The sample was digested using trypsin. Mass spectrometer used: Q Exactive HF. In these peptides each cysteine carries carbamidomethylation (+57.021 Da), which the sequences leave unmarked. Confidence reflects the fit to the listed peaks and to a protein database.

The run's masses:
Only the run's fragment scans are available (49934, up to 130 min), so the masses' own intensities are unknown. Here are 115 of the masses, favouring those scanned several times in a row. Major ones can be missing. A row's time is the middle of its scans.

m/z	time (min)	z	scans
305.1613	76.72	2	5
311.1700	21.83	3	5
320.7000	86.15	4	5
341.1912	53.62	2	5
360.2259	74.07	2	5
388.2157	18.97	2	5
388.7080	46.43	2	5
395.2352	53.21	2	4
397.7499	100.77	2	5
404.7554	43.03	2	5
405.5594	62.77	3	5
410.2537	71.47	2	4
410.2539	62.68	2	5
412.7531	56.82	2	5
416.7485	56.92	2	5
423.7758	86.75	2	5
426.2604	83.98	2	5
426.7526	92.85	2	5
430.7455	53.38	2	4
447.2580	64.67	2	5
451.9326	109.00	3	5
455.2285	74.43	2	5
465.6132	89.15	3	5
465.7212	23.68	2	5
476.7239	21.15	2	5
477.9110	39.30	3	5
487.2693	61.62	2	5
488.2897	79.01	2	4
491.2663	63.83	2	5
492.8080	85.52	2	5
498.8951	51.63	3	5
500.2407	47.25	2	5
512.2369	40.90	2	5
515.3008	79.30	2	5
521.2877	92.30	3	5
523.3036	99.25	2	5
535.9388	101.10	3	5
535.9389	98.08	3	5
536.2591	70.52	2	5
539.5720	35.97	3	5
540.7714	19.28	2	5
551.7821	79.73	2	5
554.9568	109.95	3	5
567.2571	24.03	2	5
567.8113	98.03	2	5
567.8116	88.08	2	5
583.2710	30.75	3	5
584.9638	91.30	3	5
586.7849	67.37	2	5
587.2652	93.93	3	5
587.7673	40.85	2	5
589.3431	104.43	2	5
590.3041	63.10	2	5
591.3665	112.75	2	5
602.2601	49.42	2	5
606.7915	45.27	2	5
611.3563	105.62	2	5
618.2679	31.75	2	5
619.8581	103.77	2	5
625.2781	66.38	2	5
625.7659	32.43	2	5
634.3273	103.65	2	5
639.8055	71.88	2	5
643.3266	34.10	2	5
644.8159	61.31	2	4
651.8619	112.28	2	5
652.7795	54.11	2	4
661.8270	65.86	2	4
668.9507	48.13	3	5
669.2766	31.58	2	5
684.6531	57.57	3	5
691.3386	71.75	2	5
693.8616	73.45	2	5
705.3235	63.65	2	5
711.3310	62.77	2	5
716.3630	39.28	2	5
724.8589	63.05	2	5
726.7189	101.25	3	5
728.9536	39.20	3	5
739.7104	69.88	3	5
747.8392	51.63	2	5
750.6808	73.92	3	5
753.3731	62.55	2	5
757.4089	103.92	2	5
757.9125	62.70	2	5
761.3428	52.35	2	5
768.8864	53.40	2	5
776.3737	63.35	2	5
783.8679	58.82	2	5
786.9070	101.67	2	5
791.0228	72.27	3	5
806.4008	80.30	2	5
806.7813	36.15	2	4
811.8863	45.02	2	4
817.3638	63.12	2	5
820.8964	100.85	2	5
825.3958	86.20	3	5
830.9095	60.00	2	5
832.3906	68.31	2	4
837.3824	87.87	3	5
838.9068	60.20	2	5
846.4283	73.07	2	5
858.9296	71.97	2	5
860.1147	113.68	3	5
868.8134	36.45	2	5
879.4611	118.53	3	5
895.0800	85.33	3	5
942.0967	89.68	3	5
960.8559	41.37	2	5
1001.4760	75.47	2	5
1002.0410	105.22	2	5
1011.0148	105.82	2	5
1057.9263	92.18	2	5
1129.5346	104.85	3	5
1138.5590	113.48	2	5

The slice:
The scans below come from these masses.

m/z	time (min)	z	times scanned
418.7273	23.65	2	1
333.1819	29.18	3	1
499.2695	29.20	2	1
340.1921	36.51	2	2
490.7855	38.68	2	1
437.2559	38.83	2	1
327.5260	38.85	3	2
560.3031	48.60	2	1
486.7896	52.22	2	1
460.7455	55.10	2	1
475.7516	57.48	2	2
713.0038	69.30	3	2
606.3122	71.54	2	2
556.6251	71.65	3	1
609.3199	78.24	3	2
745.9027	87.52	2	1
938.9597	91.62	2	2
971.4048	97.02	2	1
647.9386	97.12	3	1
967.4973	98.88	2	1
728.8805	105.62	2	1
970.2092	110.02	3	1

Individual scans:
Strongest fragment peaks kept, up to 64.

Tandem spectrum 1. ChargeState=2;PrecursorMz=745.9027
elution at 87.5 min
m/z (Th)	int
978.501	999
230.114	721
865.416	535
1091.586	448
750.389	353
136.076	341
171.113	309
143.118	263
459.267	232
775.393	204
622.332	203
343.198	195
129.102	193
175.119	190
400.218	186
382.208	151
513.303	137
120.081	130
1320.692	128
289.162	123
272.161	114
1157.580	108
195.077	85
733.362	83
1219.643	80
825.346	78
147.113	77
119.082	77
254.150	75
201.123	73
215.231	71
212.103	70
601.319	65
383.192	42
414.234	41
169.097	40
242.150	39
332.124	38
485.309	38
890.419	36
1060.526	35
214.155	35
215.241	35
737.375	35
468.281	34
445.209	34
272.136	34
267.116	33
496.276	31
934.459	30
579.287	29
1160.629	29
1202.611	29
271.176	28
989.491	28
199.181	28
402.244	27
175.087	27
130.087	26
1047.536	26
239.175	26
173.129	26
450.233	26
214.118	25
Ions assigned: no assignments
Peptide: unidentified

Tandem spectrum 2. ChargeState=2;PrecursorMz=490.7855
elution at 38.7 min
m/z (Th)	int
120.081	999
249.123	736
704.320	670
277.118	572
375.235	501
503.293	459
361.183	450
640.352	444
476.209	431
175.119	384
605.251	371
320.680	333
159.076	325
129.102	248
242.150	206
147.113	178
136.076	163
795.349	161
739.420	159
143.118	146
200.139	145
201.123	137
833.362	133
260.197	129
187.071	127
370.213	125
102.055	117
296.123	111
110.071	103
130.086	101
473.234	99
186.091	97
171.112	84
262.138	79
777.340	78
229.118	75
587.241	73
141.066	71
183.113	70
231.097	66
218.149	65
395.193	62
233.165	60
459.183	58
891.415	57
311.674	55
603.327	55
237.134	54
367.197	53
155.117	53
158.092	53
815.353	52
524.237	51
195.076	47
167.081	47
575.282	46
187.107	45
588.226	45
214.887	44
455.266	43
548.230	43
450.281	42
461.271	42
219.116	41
Ions assigned: 110.07 -> imm H | 158.09 -> y1-NH3 | 175.12 -> y1 | 242.15 -> b3 | 311.67 -> y6-H2O++ | 320.68 -> y6++ | 370.21 -> y7++ | 455.27 -> y9++ | 503.29 -> y5 | 640.35 -> y6 | 739.42 -> y7
Peptide: AGIVHGTIGR
Probability correct: 99%

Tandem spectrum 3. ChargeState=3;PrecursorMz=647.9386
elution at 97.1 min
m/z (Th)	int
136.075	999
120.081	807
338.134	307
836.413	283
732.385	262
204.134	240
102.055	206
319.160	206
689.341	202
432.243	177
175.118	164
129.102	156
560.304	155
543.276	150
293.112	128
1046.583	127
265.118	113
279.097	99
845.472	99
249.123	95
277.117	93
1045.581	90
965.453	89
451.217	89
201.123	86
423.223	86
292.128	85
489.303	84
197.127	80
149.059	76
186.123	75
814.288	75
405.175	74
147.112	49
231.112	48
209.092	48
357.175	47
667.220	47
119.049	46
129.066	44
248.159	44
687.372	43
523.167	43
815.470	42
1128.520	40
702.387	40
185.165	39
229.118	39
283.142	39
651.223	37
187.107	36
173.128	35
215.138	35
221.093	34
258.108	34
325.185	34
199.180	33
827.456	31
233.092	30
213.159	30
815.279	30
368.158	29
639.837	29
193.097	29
Ions assigned: 102.06 -> imm E | 120.08 -> imm F | 129.10 -> y1-H2O | 136.08 -> imm Y | 147.11 -> y1 | 186.12 -> y2-H2O | 187.11 -> y2-NH3 | 201.12 -> internal-LD-CO | 204.13 -> y2 | 229.12 -> internal-LD | 249.12 -> internal-EF-CO | 258.11 -> internal-EQ | 265.12 -> internal-YE-CO | 277.12 -> internal-EF | 279.10 -> b2 | 292.13 -> internal-SGF | 293.11 -> internal-YE | 319.16 -> y3 | 357.18 -> internal-QLD | 368.16 -> internal-GFY | 405.18 -> internal-FEQ | 432.24 -> y4 | 523.17 -> b4 | 543.28 -> y5-NH3 | 560.30 -> y5 | 667.22 -> b6 | 689.34 -> y6 | 814.29 -> b7 | 836.41 -> y7 | 965.45 -> y8 | 1128.52 -> y9
Peptide: YN[+0.9840]EDSGFYEFEQLDGK
Probability correct: 98%

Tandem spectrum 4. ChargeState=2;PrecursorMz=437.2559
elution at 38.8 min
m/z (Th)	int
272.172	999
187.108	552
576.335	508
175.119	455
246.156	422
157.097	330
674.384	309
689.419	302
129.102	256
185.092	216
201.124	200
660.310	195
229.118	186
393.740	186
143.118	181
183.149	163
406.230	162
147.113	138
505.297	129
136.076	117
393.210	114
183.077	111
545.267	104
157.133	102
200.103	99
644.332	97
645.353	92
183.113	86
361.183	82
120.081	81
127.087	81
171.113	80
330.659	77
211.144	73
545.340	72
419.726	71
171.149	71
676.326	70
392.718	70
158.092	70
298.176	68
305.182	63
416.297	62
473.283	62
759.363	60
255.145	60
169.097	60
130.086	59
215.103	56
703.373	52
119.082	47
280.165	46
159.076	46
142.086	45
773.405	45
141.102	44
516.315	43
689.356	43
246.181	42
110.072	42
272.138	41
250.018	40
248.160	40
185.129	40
Ions assigned: 129.10 -> y1-H2O | 130.09 -> y1-NH3 | 147.11 -> y1 | 157.10 -> a2 | 185.09 -> b2 | 248.16 -> y2 | 280.17 -> b3-H2O | 298.18 -> b3 | 305.18 -> y3 | 393.74 -> y8++ | 406.23 -> y4 | 505.30 -> y5 | 576.34 -> y6 | 689.42 -> y7
Peptide: SPIAVTGTK
Probability correct: 99%

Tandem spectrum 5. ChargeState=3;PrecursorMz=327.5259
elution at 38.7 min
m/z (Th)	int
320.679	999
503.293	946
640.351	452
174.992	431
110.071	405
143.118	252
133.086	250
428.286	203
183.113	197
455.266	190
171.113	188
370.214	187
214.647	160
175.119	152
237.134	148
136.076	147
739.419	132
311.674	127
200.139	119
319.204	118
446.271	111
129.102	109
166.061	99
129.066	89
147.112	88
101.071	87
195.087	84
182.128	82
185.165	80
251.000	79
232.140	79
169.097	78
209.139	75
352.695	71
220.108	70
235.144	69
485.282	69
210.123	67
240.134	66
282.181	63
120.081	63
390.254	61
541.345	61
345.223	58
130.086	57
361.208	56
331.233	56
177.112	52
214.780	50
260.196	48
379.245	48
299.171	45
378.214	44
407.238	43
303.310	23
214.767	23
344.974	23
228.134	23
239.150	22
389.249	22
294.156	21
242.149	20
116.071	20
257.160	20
Same neutral mass as scan 2, in a different charge state and at about the same time. Recurring here: that scan's b3, y1, y5, y6, y6++, y7, y7++ and y9++.
Ions assigned: 101.07 -> a2 | 110.07 -> imm H | 129.07 -> b2 | 143.12 -> internal-GI-CO | 171.11 -> internal-GI | 175.12 -> y1 | 195.09 -> internal-HG | 209.14 -> internal-VH-CO | 232.14 -> y2 | 237.13 -> internal-VH | 242.15 -> b3 | 294.16 -> internal-VHG | 311.67 -> y6-H2O++ | 320.68 -> y6++ | 345.22 -> y3 | 361.21 -> y7-H2O++ | 370.21 -> y7++ | 407.24 -> internal-GIVH | 446.27 -> y4 | 455.27 -> y9++ | 485.28 -> y5-H2O | 503.29 -> y5 | 640.35 -> y6 | 739.42 -> y7
Peptide: AGIVHGTIGR
Probability correct: 99%

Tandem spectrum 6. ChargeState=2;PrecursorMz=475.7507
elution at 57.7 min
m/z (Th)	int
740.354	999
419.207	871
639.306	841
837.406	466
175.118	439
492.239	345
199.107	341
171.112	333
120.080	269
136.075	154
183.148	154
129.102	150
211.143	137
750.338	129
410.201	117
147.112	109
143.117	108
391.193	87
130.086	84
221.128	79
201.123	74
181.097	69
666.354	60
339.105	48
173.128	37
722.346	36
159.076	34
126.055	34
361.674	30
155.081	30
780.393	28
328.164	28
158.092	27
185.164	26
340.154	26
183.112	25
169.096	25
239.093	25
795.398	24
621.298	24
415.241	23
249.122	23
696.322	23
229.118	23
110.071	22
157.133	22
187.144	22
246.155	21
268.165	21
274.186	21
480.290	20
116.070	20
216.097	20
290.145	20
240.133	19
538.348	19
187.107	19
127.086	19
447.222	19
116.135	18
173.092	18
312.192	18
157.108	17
Ions assigned: 120.08 -> imm F | 157.11 -> y1-H2O | 158.09 -> y1-NH3 | 171.11 -> internal-PT-CO | 175.12 -> y1 | 181.10 -> internal-PT-H2O | 183.15 -> a2 | 199.11 -> internal-PT | 211.14 -> b2 | 221.13 -> internal-TF-CO | 249.12 -> internal-TF | 290.15 -> y2 | 312.19 -> b3 | 361.67 -> y6-H2O++ | 391.19 -> y3 | 410.20 -> y7-H2O++ | 419.21 -> y7++ | 447.22 -> internal-PTFT | 492.24 -> y4 | 621.30 -> y5-H2O | 639.31 -> y5 | 722.35 -> y6-H2O | 740.35 -> y6 | 837.41 -> y7
Peptide: IPTFTTDR
Probability correct: 99%

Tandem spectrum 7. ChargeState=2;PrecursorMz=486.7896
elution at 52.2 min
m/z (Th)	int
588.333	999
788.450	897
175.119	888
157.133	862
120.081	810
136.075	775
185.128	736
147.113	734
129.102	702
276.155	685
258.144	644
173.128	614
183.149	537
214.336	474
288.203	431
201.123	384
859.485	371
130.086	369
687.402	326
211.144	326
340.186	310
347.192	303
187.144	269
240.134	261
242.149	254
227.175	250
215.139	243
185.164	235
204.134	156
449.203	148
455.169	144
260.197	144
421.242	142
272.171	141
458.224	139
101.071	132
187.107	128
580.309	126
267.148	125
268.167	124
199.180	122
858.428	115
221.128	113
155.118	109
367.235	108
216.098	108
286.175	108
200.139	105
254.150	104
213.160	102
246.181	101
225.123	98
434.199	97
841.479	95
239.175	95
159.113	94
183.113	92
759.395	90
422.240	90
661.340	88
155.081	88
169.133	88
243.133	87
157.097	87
Ions assigned: 101.07 -> imm Q | 129.10 -> y1-H2O | 130.09 -> y1-NH3 | 147.11 -> y1 | 157.13 -> a2 | 173.13 -> internal-TV-CO | 183.11 -> internal-TV-H2O | 185.13 -> b2 | 185.16 -> internal-VL-CO | 201.12 -> internal-TV | 213.16 -> internal-VL | 242.15 -> internal-LQ | 258.14 -> y2-H2O | 268.17 -> b3-H2O | 276.16 -> y2 | 286.18 -> b3 | 347.19 -> y3 | 367.24 -> b4-H2O | 421.24 -> y8-H2O++ | 458.22 -> y4-NH3 | 588.33 -> y5 | 687.40 -> y6 | 788.45 -> y7 | 841.48 -> y8-H2O | 859.49 -> y8
Peptide: LATVLQAEK
Probability correct: 99%

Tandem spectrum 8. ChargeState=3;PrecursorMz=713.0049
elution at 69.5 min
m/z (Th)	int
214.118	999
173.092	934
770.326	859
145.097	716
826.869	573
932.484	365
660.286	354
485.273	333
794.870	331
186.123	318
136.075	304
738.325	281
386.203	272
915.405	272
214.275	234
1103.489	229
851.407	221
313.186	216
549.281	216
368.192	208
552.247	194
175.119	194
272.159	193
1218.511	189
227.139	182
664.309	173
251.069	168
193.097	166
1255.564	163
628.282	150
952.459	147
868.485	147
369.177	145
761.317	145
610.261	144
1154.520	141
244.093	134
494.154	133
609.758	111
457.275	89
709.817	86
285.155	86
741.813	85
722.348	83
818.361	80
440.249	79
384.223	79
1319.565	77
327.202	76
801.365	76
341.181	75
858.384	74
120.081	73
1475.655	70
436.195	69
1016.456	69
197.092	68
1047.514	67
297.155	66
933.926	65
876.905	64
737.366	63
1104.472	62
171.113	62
Ions assigned: 136.08 -> imm Y | 145.10 -> a2 | 171.11 -> internal-AV | 173.09 -> b2 | 175.12 -> y1 | 186.12 -> internal-VN-CO | 214.12 -> internal-VN | 272.16 -> b3 | 285.16 -> internal-AVN | 313.19 -> internal-VNV | 327.20 -> internal-NVI | 368.19 -> b4-H2O | 369.18 -> b4-NH3 | 384.22 -> internal-AVNV | 386.20 -> b4 | 436.20 -> y3 | 457.28 -> a5 | 485.27 -> b5 | 549.28 -> y4 | 552.25 -> y10++ | 609.76 -> y11++ | 610.26 -> y11++ iso1 | 628.28 -> y12-CH4SO++ | 660.29 -> y12++ | 664.31 -> y5 | 709.82 -> y13-CH4SO++ | 737.37 -> y6-CH4SO | 738.33 -> y14-CH4SO++ | 741.81 -> y13++ | 761.32 -> y14-H2O++ | 770.33 -> y14++ | 794.87 -> b16++ | 801.37 -> y6 | 818.36 -> y15-NH3++ | 826.87 -> y15++ | 851.41 -> b17++ | 858.38 -> y7 | 915.41 -> y8 | 952.46 -> y9-CH4SO | 1016.46 -> y9 | 1103.49 -> y10 | 1154.52 -> y11-CH4SO | 1218.51 -> y11 | 1255.56 -> y12-CH4SO | 1319.57 -> y12 | 1475.66 -> y14-CH4SO
Peptide: TAVNVIGYTDSTGGHDLNM[+15.9949]R
Probability correct: 99%

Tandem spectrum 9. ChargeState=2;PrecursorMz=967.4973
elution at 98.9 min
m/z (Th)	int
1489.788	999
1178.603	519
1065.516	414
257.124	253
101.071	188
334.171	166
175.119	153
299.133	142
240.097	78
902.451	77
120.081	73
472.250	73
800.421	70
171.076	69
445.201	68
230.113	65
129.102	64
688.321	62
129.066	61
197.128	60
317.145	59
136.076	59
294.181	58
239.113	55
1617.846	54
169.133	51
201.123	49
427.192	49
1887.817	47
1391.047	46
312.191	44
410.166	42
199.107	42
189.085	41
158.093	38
Ions assigned: 101.07 -> imm Q | 136.08 -> imm Y | 158.09 -> y1-NH3 | 171.08 -> b2-H2O | 175.12 -> y1 | 189.09 -> b2 | 199.11 -> internal-PT | 230.11 -> internal-TQ | 257.12 -> internal-QQ | 294.18 -> internal-PTI-H2O | 299.13 -> b3-H2O | 312.19 -> internal-PTI | 317.15 -> b3 | 427.19 -> b4-H2O | 445.20 -> b4 | 472.25 -> y4 | 688.32 -> y6 | 800.42 -> y14-H2O++ | 902.45 -> y8 | 1065.52 -> y9 | 1178.60 -> y10 | 1489.79 -> y13 | 1617.85 -> y14
Peptide: STQQPTIIYTLTDEAPR
Probability correct: 99%

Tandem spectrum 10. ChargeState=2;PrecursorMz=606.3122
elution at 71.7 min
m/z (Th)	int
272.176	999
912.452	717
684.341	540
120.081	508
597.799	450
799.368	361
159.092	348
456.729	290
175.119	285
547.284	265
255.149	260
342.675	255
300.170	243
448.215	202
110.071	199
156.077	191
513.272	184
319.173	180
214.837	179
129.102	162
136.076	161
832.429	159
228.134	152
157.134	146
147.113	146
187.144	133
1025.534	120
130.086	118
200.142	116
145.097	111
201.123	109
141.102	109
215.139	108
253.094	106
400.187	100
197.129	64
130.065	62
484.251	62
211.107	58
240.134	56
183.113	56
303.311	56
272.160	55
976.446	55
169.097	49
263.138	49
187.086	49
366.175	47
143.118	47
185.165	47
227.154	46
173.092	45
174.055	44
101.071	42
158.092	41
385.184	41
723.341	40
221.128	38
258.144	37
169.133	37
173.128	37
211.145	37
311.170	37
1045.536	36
Ions assigned: 110.07 -> imm H | 158.09 -> y1-NH3 | 159.09 -> imm W | 175.12 -> y1 | 253.09 -> internal-DH | 272.18 -> a2 | 300.17 -> b2 | 319.17 -> y3 | 342.68 -> y6++ | 366.18 -> internal-LDH | 400.19 -> y7++ | 448.22 -> y4 | 456.73 -> y8++ | 513.27 -> y9++ | 547.28 -> y5 | 597.80 -> parent-NH3++ | 684.34 -> y6 | 799.37 -> y7 | 912.45 -> y8 | 1025.53 -> y9
Peptide: WILDHVEGSR
Probability correct: 99%

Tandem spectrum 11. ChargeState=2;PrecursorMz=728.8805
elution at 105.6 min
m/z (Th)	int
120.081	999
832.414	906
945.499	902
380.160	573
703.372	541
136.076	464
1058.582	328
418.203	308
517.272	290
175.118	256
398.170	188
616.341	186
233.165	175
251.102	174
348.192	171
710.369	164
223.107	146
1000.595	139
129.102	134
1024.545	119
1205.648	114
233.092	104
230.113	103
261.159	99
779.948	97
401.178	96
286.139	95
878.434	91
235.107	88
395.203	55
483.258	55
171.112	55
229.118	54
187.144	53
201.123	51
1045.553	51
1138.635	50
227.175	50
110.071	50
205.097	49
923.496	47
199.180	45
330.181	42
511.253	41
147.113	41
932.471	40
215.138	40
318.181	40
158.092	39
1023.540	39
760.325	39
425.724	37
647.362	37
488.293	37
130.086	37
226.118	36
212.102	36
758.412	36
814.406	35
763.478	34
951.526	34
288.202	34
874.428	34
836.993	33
Ions assigned: 120.08 -> imm F | 136.08 -> imm Y | 158.09 -> y1-NH3 | 175.12 -> y1 | 199.18 -> internal-LL-CO | 223.11 -> a2 | 227.18 -> internal-LL | 233.09 -> b2-H2O | 233.17 -> internal-FL-CO | 235.11 -> internal-SF | 251.10 -> b2 | 261.16 -> internal-FL | 330.18 -> internal-SFL-H2O | 348.19 -> internal-SFL | 380.16 -> b3-H2O | 398.17 -> b3 | 401.18 -> y4-NH3 | 418.20 -> y4 | 483.26 -> a4 | 511.25 -> b4 | 517.27 -> y5 | 616.34 -> y6 | 703.37 -> y7 | 814.41 -> y8-H2O | 832.41 -> y8 | 945.50 -> y9 | 1058.58 -> y10 | 1205.65 -> y11
Peptide: YSFLLESVVGGER at M+1
Probability correct: 99%

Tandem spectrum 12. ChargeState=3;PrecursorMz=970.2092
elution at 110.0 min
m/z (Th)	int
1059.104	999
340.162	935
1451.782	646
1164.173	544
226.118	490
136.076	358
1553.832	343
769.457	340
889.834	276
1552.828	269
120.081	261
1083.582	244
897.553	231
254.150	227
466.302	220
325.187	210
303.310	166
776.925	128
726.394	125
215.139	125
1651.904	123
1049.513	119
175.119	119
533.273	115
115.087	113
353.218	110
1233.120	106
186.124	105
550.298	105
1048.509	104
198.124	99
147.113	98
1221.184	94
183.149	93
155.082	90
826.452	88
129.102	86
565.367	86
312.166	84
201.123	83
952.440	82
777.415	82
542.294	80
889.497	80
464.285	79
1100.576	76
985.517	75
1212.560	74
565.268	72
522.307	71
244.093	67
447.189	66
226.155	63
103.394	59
Ions assigned: 175.12 -> y1 | 215.14 -> a2 | 254.15 -> internal-PGV | 325.19 -> internal-NPL | 340.16 -> internal-PQN | 353.22 -> internal-PGVV | 464.29 -> internal-PLPGV | 466.30 -> internal-PGVVL | 550.30 -> internal-PQNPL | 565.27 -> b5-NH3 | 565.37 -> internal-PGVVLV | 726.39 -> y13++ | 769.46 -> y7 | 776.93 -> y14++ | 826.45 -> y15++ | 889.50 -> y25+++ | 897.55 -> y8 | 1059.10 -> y20++ | 1164.17 -> y22++ | 1221.18 -> y23++ | 1451.78 -> y13 | 1552.83 -> y14 | 1553.83 -> y14 iso1 | 1651.90 -> y15
Peptide: ELPQNPLPGVVLVTPNEVDKPALEALR
Probability correct: 90%

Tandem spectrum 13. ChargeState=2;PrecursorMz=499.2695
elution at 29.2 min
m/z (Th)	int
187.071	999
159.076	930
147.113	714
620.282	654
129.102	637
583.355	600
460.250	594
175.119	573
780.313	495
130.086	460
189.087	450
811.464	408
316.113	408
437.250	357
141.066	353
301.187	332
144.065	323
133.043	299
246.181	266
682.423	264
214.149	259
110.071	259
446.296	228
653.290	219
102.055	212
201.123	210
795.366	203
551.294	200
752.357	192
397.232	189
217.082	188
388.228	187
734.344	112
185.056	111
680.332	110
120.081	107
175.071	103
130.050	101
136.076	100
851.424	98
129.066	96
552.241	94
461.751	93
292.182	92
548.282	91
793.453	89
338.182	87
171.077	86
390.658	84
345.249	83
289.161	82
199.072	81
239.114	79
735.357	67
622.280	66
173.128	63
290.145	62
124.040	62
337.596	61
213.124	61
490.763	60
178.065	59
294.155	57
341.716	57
Ions assigned: 102.06 -> imm E | 110.07 -> imm H | 129.10 -> y1-H2O | 130.09 -> y1-NH3 | 147.11 -> y1 | 159.08 -> a2 | 173.13 -> internal-TV-CO | 187.07 -> b2 | 201.12 -> internal-TV | 239.11 -> internal-HT | 246.18 -> y2 | 292.18 -> y5++ | 316.11 -> b3 | 338.18 -> internal-VHT | 341.72 -> y6++ | 345.25 -> y3 | 397.23 -> y7-H2O++ | 437.25 -> internal-VHTV | 446.30 -> y4 | 461.75 -> y8-H2O++ | 552.24 -> b5 | 583.36 -> y5 | 653.29 -> b6 | 682.42 -> y6 | 734.34 -> b7-H2O | 752.36 -> b7 | 793.45 -> y7-H2O | 811.46 -> y7 | 851.42 -> b8
Peptide: GEEVHTVVK
Probability correct: 99%

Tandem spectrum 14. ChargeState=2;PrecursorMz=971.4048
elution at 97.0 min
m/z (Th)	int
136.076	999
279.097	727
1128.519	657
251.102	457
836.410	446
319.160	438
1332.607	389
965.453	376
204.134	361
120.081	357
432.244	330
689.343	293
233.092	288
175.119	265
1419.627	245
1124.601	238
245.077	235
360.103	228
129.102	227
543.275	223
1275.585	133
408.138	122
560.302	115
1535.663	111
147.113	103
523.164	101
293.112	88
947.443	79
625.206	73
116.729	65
The same neutral mass as scan 3, in a different charge state and at about the same time. Recurring here: that scan's y2, y3, y4, y5, y6, y7, y8 and y9.
Ions assigned: 120.08 -> imm F | 129.10 -> y1-H2O | 136.08 -> imm Y | 147.11 -> y1 | 204.13 -> y2 | 245.08 -> internal-N[+0.9840]E | 251.10 -> a2 | 279.10 -> b2 | 293.11 -> internal-YE | 319.16 -> y3 | 360.10 -> internal-N[+0.9840]ED | 408.14 -> b3 | 432.24 -> y4 | 523.16 -> b4 | 543.28 -> y5-NH3 | 560.30 -> y5 | 689.34 -> y6 | 836.41 -> y7 | 947.44 -> y8-H2O | 965.45 -> y8 | 1128.52 -> y9 | 1275.59 -> y10 | 1332.61 -> y11 | 1419.63 -> y12
Peptide: YN[+0.9840]EDSGFYEFEQLDGK
Probability correct: 98%

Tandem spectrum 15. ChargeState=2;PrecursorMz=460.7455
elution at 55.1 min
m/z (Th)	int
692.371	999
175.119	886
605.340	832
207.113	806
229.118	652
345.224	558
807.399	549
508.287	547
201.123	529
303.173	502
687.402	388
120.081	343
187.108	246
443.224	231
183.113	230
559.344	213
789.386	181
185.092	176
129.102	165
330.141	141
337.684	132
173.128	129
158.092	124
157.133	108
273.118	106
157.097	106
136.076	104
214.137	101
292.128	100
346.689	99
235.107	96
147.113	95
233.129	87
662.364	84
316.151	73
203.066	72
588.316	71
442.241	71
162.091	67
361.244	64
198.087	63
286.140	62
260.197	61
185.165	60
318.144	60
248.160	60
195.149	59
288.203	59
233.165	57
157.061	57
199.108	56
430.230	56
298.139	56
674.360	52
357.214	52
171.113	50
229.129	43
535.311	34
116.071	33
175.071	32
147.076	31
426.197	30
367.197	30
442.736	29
Ions assigned: 136.08 -> imm Y | 157.10 -> internal-SP-CO | 158.09 -> y1-NH3 | 171.11 -> internal-GI | 175.07 -> internal-DS-CO | 175.12 -> y1 | 185.09 -> internal-SP | 201.12 -> a2 | 203.07 -> internal-DS | 229.12 -> b2 | 288.20 -> y2 | 298.14 -> b3-H2O | 303.17 -> y5++ | 316.15 -> b3 | 318.14 -> internal-PYG | 337.68 -> y6-H2O++ | 345.22 -> y3 | 346.69 -> y6++ | 508.29 -> y4 | 588.32 -> y5-NH3 | 605.34 -> y5 | 674.36 -> y6-H2O | 692.37 -> y6 | 789.39 -> y7-H2O | 807.40 -> y7
Peptide: LDSPYGIR
Probability correct: 99%
Probably mixed in: SFGAPTITK (2+), giving 147.11 -> y1 | 235.11 -> b2 | 248.16 -> y2 | 292.13 -> b3 | 361.24 -> y3 | 559.34 -> y5 | 687.40 -> y7

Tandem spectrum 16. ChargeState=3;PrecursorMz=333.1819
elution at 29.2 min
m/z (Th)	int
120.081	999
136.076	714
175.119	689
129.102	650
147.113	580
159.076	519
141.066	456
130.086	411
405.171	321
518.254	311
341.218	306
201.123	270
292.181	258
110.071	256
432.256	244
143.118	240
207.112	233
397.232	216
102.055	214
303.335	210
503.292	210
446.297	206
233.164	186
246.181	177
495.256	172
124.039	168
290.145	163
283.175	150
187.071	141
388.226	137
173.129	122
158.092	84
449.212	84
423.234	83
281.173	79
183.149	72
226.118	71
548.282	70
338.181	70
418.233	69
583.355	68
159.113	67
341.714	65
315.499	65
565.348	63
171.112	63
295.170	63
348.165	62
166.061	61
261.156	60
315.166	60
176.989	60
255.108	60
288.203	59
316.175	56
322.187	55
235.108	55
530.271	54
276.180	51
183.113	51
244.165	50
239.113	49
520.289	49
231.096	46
The same neutral mass as scan 13, at another charge and at about the same time. The peaks in common include that scan's b2, y1, y2, y4, y5, y5++ and y6++.
Ions assigned: 102.06 -> imm E | 110.07 -> imm H | 129.10 -> y1-H2O | 130.09 -> y1-NH3 | 147.11 -> y1 | 159.08 -> a2 | 173.13 -> y3++ | 187.07 -> b2 | 246.18 -> y2 | 283.18 -> y5-H2O++ | 292.18 -> y5++ | 338.18 -> internal-VHT | 341.71 -> y6++ | 397.23 -> y7-H2O++ | 446.30 -> y4 | 565.35 -> y5-H2O | 583.36 -> y5
Peptide: GEEVHTVVK
Probability correct: 99%

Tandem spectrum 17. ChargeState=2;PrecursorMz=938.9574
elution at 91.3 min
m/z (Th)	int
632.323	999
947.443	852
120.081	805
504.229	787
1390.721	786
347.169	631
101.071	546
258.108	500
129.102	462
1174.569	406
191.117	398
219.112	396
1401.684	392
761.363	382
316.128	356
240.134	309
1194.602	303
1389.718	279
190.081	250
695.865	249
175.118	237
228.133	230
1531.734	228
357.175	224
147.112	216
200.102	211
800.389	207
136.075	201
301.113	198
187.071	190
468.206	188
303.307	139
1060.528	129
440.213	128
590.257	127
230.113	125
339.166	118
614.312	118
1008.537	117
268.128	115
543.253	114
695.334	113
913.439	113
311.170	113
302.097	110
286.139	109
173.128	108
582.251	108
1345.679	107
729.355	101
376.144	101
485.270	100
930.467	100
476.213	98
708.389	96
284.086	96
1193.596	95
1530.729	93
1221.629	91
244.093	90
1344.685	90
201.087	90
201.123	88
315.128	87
Ions assigned: 101.07 -> imm Q | 120.08 -> imm F | 187.07 -> internal-EG | 191.12 -> a2 | 200.10 -> internal-AQ | 201.09 -> y2-H2O | 219.11 -> b2 | 228.13 -> internal-IN | 230.11 -> internal-QE-CO | 244.09 -> internal-EGG | 258.11 -> internal-QE | 268.13 -> internal-PST-H2O | 286.14 -> internal-PST | 315.13 -> internal-QEG | 316.13 -> internal-WE | 347.17 -> b3 | 357.18 -> internal-EGGI | 476.21 -> b4 | 504.23 -> y5 | 543.25 -> internal-NLWE | 590.26 -> b6 | 614.31 -> y6-H2O | 632.32 -> y6 | 761.36 -> y7 | 913.44 -> b9-NH3 | 930.47 -> b9 | 947.44 -> y8 | 1060.53 -> y9 | 1174.57 -> y10 | 1344.69 -> y12 | 1345.68 -> y12 iso1 | 1401.68 -> y13 | 1530.73 -> y14
Peptide: FAQEGGINLWEKPSTAE
Probability correct: 99%

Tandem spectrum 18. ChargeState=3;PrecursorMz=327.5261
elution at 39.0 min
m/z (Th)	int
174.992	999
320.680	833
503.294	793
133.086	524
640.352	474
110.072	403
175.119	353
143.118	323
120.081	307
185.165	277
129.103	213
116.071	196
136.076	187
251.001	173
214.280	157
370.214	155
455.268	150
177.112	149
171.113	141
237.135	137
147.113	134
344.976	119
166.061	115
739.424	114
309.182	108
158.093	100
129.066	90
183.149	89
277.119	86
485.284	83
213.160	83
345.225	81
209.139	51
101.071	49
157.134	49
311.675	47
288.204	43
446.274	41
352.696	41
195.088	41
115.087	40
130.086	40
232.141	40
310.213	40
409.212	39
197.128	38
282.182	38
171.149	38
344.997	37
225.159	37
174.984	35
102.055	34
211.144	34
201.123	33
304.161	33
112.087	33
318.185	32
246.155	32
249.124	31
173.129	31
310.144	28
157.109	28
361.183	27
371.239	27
Same neutral mass as scan 2, at another charge and at about the same time. The peaks in common include scan 2's y1, y5, y6, y6++, y7, y7++ and y9++.
Ions assigned: 101.07 -> a2 | 110.07 -> imm H | 112.09 -> imm R-NH3 | 129.07 -> b2 | 143.12 -> internal-GI-CO | 157.11 -> y1-H2O | 158.09 -> y1-NH3 | 171.11 -> internal-GI | 175.12 -> y1 | 185.17 -> internal-IV-CO | 195.09 -> internal-HG | 209.14 -> internal-VH-CO | 213.16 -> internal-IV | 232.14 -> y2 | 237.14 -> internal-VH | 311.68 -> y6-H2O++ | 320.68 -> y6++ | 345.23 -> y3 | 370.21 -> y7++ | 446.27 -> y4 | 455.27 -> y9++ | 485.28 -> y5-H2O | 503.29 -> y5 | 640.35 -> y6 | 739.42 -> y7
Peptide: AGIVHGTIGR
Probability correct: 99%

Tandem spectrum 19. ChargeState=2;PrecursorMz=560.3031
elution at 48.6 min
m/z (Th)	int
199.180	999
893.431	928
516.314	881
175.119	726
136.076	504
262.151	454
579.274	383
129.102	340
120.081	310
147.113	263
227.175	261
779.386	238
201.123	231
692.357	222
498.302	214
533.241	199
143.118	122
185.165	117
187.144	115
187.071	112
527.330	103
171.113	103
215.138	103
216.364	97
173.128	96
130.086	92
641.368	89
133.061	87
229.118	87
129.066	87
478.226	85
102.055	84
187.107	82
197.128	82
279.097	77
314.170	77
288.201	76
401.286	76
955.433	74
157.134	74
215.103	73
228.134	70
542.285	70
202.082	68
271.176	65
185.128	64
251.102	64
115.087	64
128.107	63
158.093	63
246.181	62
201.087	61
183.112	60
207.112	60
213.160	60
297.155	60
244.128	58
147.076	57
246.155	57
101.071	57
Ions assigned: 158.09 -> y1-NH3 | 173.13 -> internal-SI-CO | 175.12 -> y1 | 183.11 -> internal-SI-H2O | 187.14 -> internal-IT-CO | 197.13 -> internal-IT-H2O | 199.18 -> a2 | 201.12 -> internal-SI | 202.08 -> internal-NS | 215.14 -> internal-IT | 227.18 -> b2 | 228.13 -> internal-IN | 262.15 -> y2 | 478.23 -> y4 | 579.27 -> y5 | 692.36 -> y6 | 779.39 -> y7 | 893.43 -> y8
Peptide: LINSITTDSR
Probability correct: 99%

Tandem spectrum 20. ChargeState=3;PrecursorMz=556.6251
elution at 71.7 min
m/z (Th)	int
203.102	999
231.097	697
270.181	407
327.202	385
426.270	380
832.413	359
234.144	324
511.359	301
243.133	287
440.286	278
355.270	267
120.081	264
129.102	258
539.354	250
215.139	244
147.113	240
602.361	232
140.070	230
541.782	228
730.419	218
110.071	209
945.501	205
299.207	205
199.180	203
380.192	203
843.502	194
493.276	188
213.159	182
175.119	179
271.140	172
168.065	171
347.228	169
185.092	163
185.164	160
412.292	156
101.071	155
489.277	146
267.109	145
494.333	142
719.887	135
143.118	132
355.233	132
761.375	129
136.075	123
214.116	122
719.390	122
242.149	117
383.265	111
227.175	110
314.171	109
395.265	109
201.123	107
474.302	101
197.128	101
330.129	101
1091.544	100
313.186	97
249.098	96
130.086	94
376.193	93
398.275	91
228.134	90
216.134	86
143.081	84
Ions assigned: 110.07 -> imm H | 129.10 -> y1-H2O | 130.09 -> y1-NH3 | 147.11 -> y1 | 203.10 -> a2 | 216.13 -> y2-H2O | 231.10 -> b2 | 234.14 -> y2 | 347.23 -> y3 | 380.19 -> internal-IEH | 493.28 -> internal-LIEH | 541.78 -> y10++ | 719.39 -> y13++ | 719.89 -> y13++ iso1 | 761.38 -> y7 | 832.41 -> y8 | 945.50 -> y9
Peptide: TELIEHIANNADISK
Probability correct: 99%

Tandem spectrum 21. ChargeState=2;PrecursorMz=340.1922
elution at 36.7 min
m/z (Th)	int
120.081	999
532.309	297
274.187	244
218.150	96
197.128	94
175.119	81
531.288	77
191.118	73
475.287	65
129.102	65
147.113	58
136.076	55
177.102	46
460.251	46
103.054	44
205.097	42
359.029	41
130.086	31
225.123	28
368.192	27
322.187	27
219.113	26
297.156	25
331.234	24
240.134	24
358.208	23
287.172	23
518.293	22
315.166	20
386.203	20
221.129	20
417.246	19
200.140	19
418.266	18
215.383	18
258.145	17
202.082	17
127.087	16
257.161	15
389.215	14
Ions assigned: 120.08 -> imm F | 129.10 -> y1-H2O | 130.09 -> y1-NH3 | 147.11 -> y1 | 177.10 -> a2 | 200.14 -> y2-H2O | 202.08 -> internal-GGS | 205.10 -> b2 | 218.15 -> y2 | 258.15 -> y6-NH3++ | 315.17 -> internal-GGSL | 331.23 -> y3 | 418.27 -> y4 | 475.29 -> y5 | 532.31 -> y6
Peptide: FGGSLAK
Probability correct: 99%

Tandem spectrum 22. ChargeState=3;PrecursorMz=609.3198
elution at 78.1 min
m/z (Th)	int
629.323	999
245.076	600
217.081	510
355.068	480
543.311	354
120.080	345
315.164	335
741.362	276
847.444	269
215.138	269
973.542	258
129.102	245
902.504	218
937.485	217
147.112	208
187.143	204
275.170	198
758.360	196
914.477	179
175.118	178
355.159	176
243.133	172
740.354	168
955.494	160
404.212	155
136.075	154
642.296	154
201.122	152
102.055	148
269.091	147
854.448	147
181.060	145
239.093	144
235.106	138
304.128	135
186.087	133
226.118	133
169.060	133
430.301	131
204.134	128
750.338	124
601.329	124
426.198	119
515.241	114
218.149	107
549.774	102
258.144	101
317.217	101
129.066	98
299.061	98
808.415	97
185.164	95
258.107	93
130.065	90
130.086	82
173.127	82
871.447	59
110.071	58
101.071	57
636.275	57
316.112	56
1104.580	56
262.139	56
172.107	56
Ions assigned: 101.07 -> imm Q | 102.06 -> imm E | 110.07 -> imm H | 129.10 -> y1-H2O | 130.09 -> y1-NH3 | 136.08 -> imm Y | 147.11 -> y1 | 169.06 -> b2-NH3 | 186.09 -> b2 | 204.13 -> y2 | 258.11 -> internal-EAG | 258.14 -> y3-NH3 | 275.17 -> y3 | 315.16 -> y6++ | 355.16 -> internal-EPQ | 404.21 -> y4 | 426.20 -> internal-PQEA | 515.24 -> y5-NH3 | 629.32 -> y6 | 642.30 -> b6 | 740.35 -> y7-H2O | 741.36 -> b7 | 758.36 -> y7 | 854.45 -> b8 | 871.45 -> y8 | 937.49 -> b9-H2O | 955.49 -> b9
Peptide: GQYGHVVLTLEPQEAGK
Probability correct: 99%

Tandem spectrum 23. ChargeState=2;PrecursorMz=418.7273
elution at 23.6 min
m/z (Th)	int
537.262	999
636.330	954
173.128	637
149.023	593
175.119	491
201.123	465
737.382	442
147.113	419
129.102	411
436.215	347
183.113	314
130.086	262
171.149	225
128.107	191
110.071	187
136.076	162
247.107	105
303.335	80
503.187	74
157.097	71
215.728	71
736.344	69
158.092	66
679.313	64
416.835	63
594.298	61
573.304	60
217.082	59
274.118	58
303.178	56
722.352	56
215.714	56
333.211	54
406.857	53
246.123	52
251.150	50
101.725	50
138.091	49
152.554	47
Ions assigned: 158.09 -> y1-NH3 | 173.13 -> a2 | 175.12 -> y1 | 183.11 -> b2-H2O | 201.12 -> b2 | 436.22 -> y4 | 537.26 -> y5 | 636.33 -> y6 | 737.38 -> y7
Peptide: VTVTSSSR
Probability correct: 98%

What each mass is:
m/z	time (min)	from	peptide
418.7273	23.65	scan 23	VTVTSSSR
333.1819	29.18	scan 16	GEEVHTVVK
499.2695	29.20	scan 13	GEEVHTVVK
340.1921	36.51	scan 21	FGGSLAK
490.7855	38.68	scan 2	AGIVHGTIGR
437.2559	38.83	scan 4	SPIAVTGTK
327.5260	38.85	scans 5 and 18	AGIVHGTIGR
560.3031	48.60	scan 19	LINSITTDSR
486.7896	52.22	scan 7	LATVLQAEK
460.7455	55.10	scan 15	LDSPYGIR
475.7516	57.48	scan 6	IPTFTTDR
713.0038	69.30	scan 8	TAVNVIGYTDSTGGHDLNM[+15.9949]R
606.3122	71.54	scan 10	WILDHVEGSR
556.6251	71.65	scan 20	TELIEHIANNADISK
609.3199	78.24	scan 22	GQYGHVVLTLEPQEAGK
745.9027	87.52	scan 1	unknown
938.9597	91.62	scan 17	FAQEGGINLWEKPSTAE
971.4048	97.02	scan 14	YN[+0.9840]EDSGFYEFEQLDGK
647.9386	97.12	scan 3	YN[+0.9840]EDSGFYEFEQLDGK
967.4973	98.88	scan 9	STQQPTIIYTLTDEAPR
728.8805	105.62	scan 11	YSFLLESVVGGER at M+1
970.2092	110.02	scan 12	ELPQNPLPGVVLVTPNEVDKPALEALR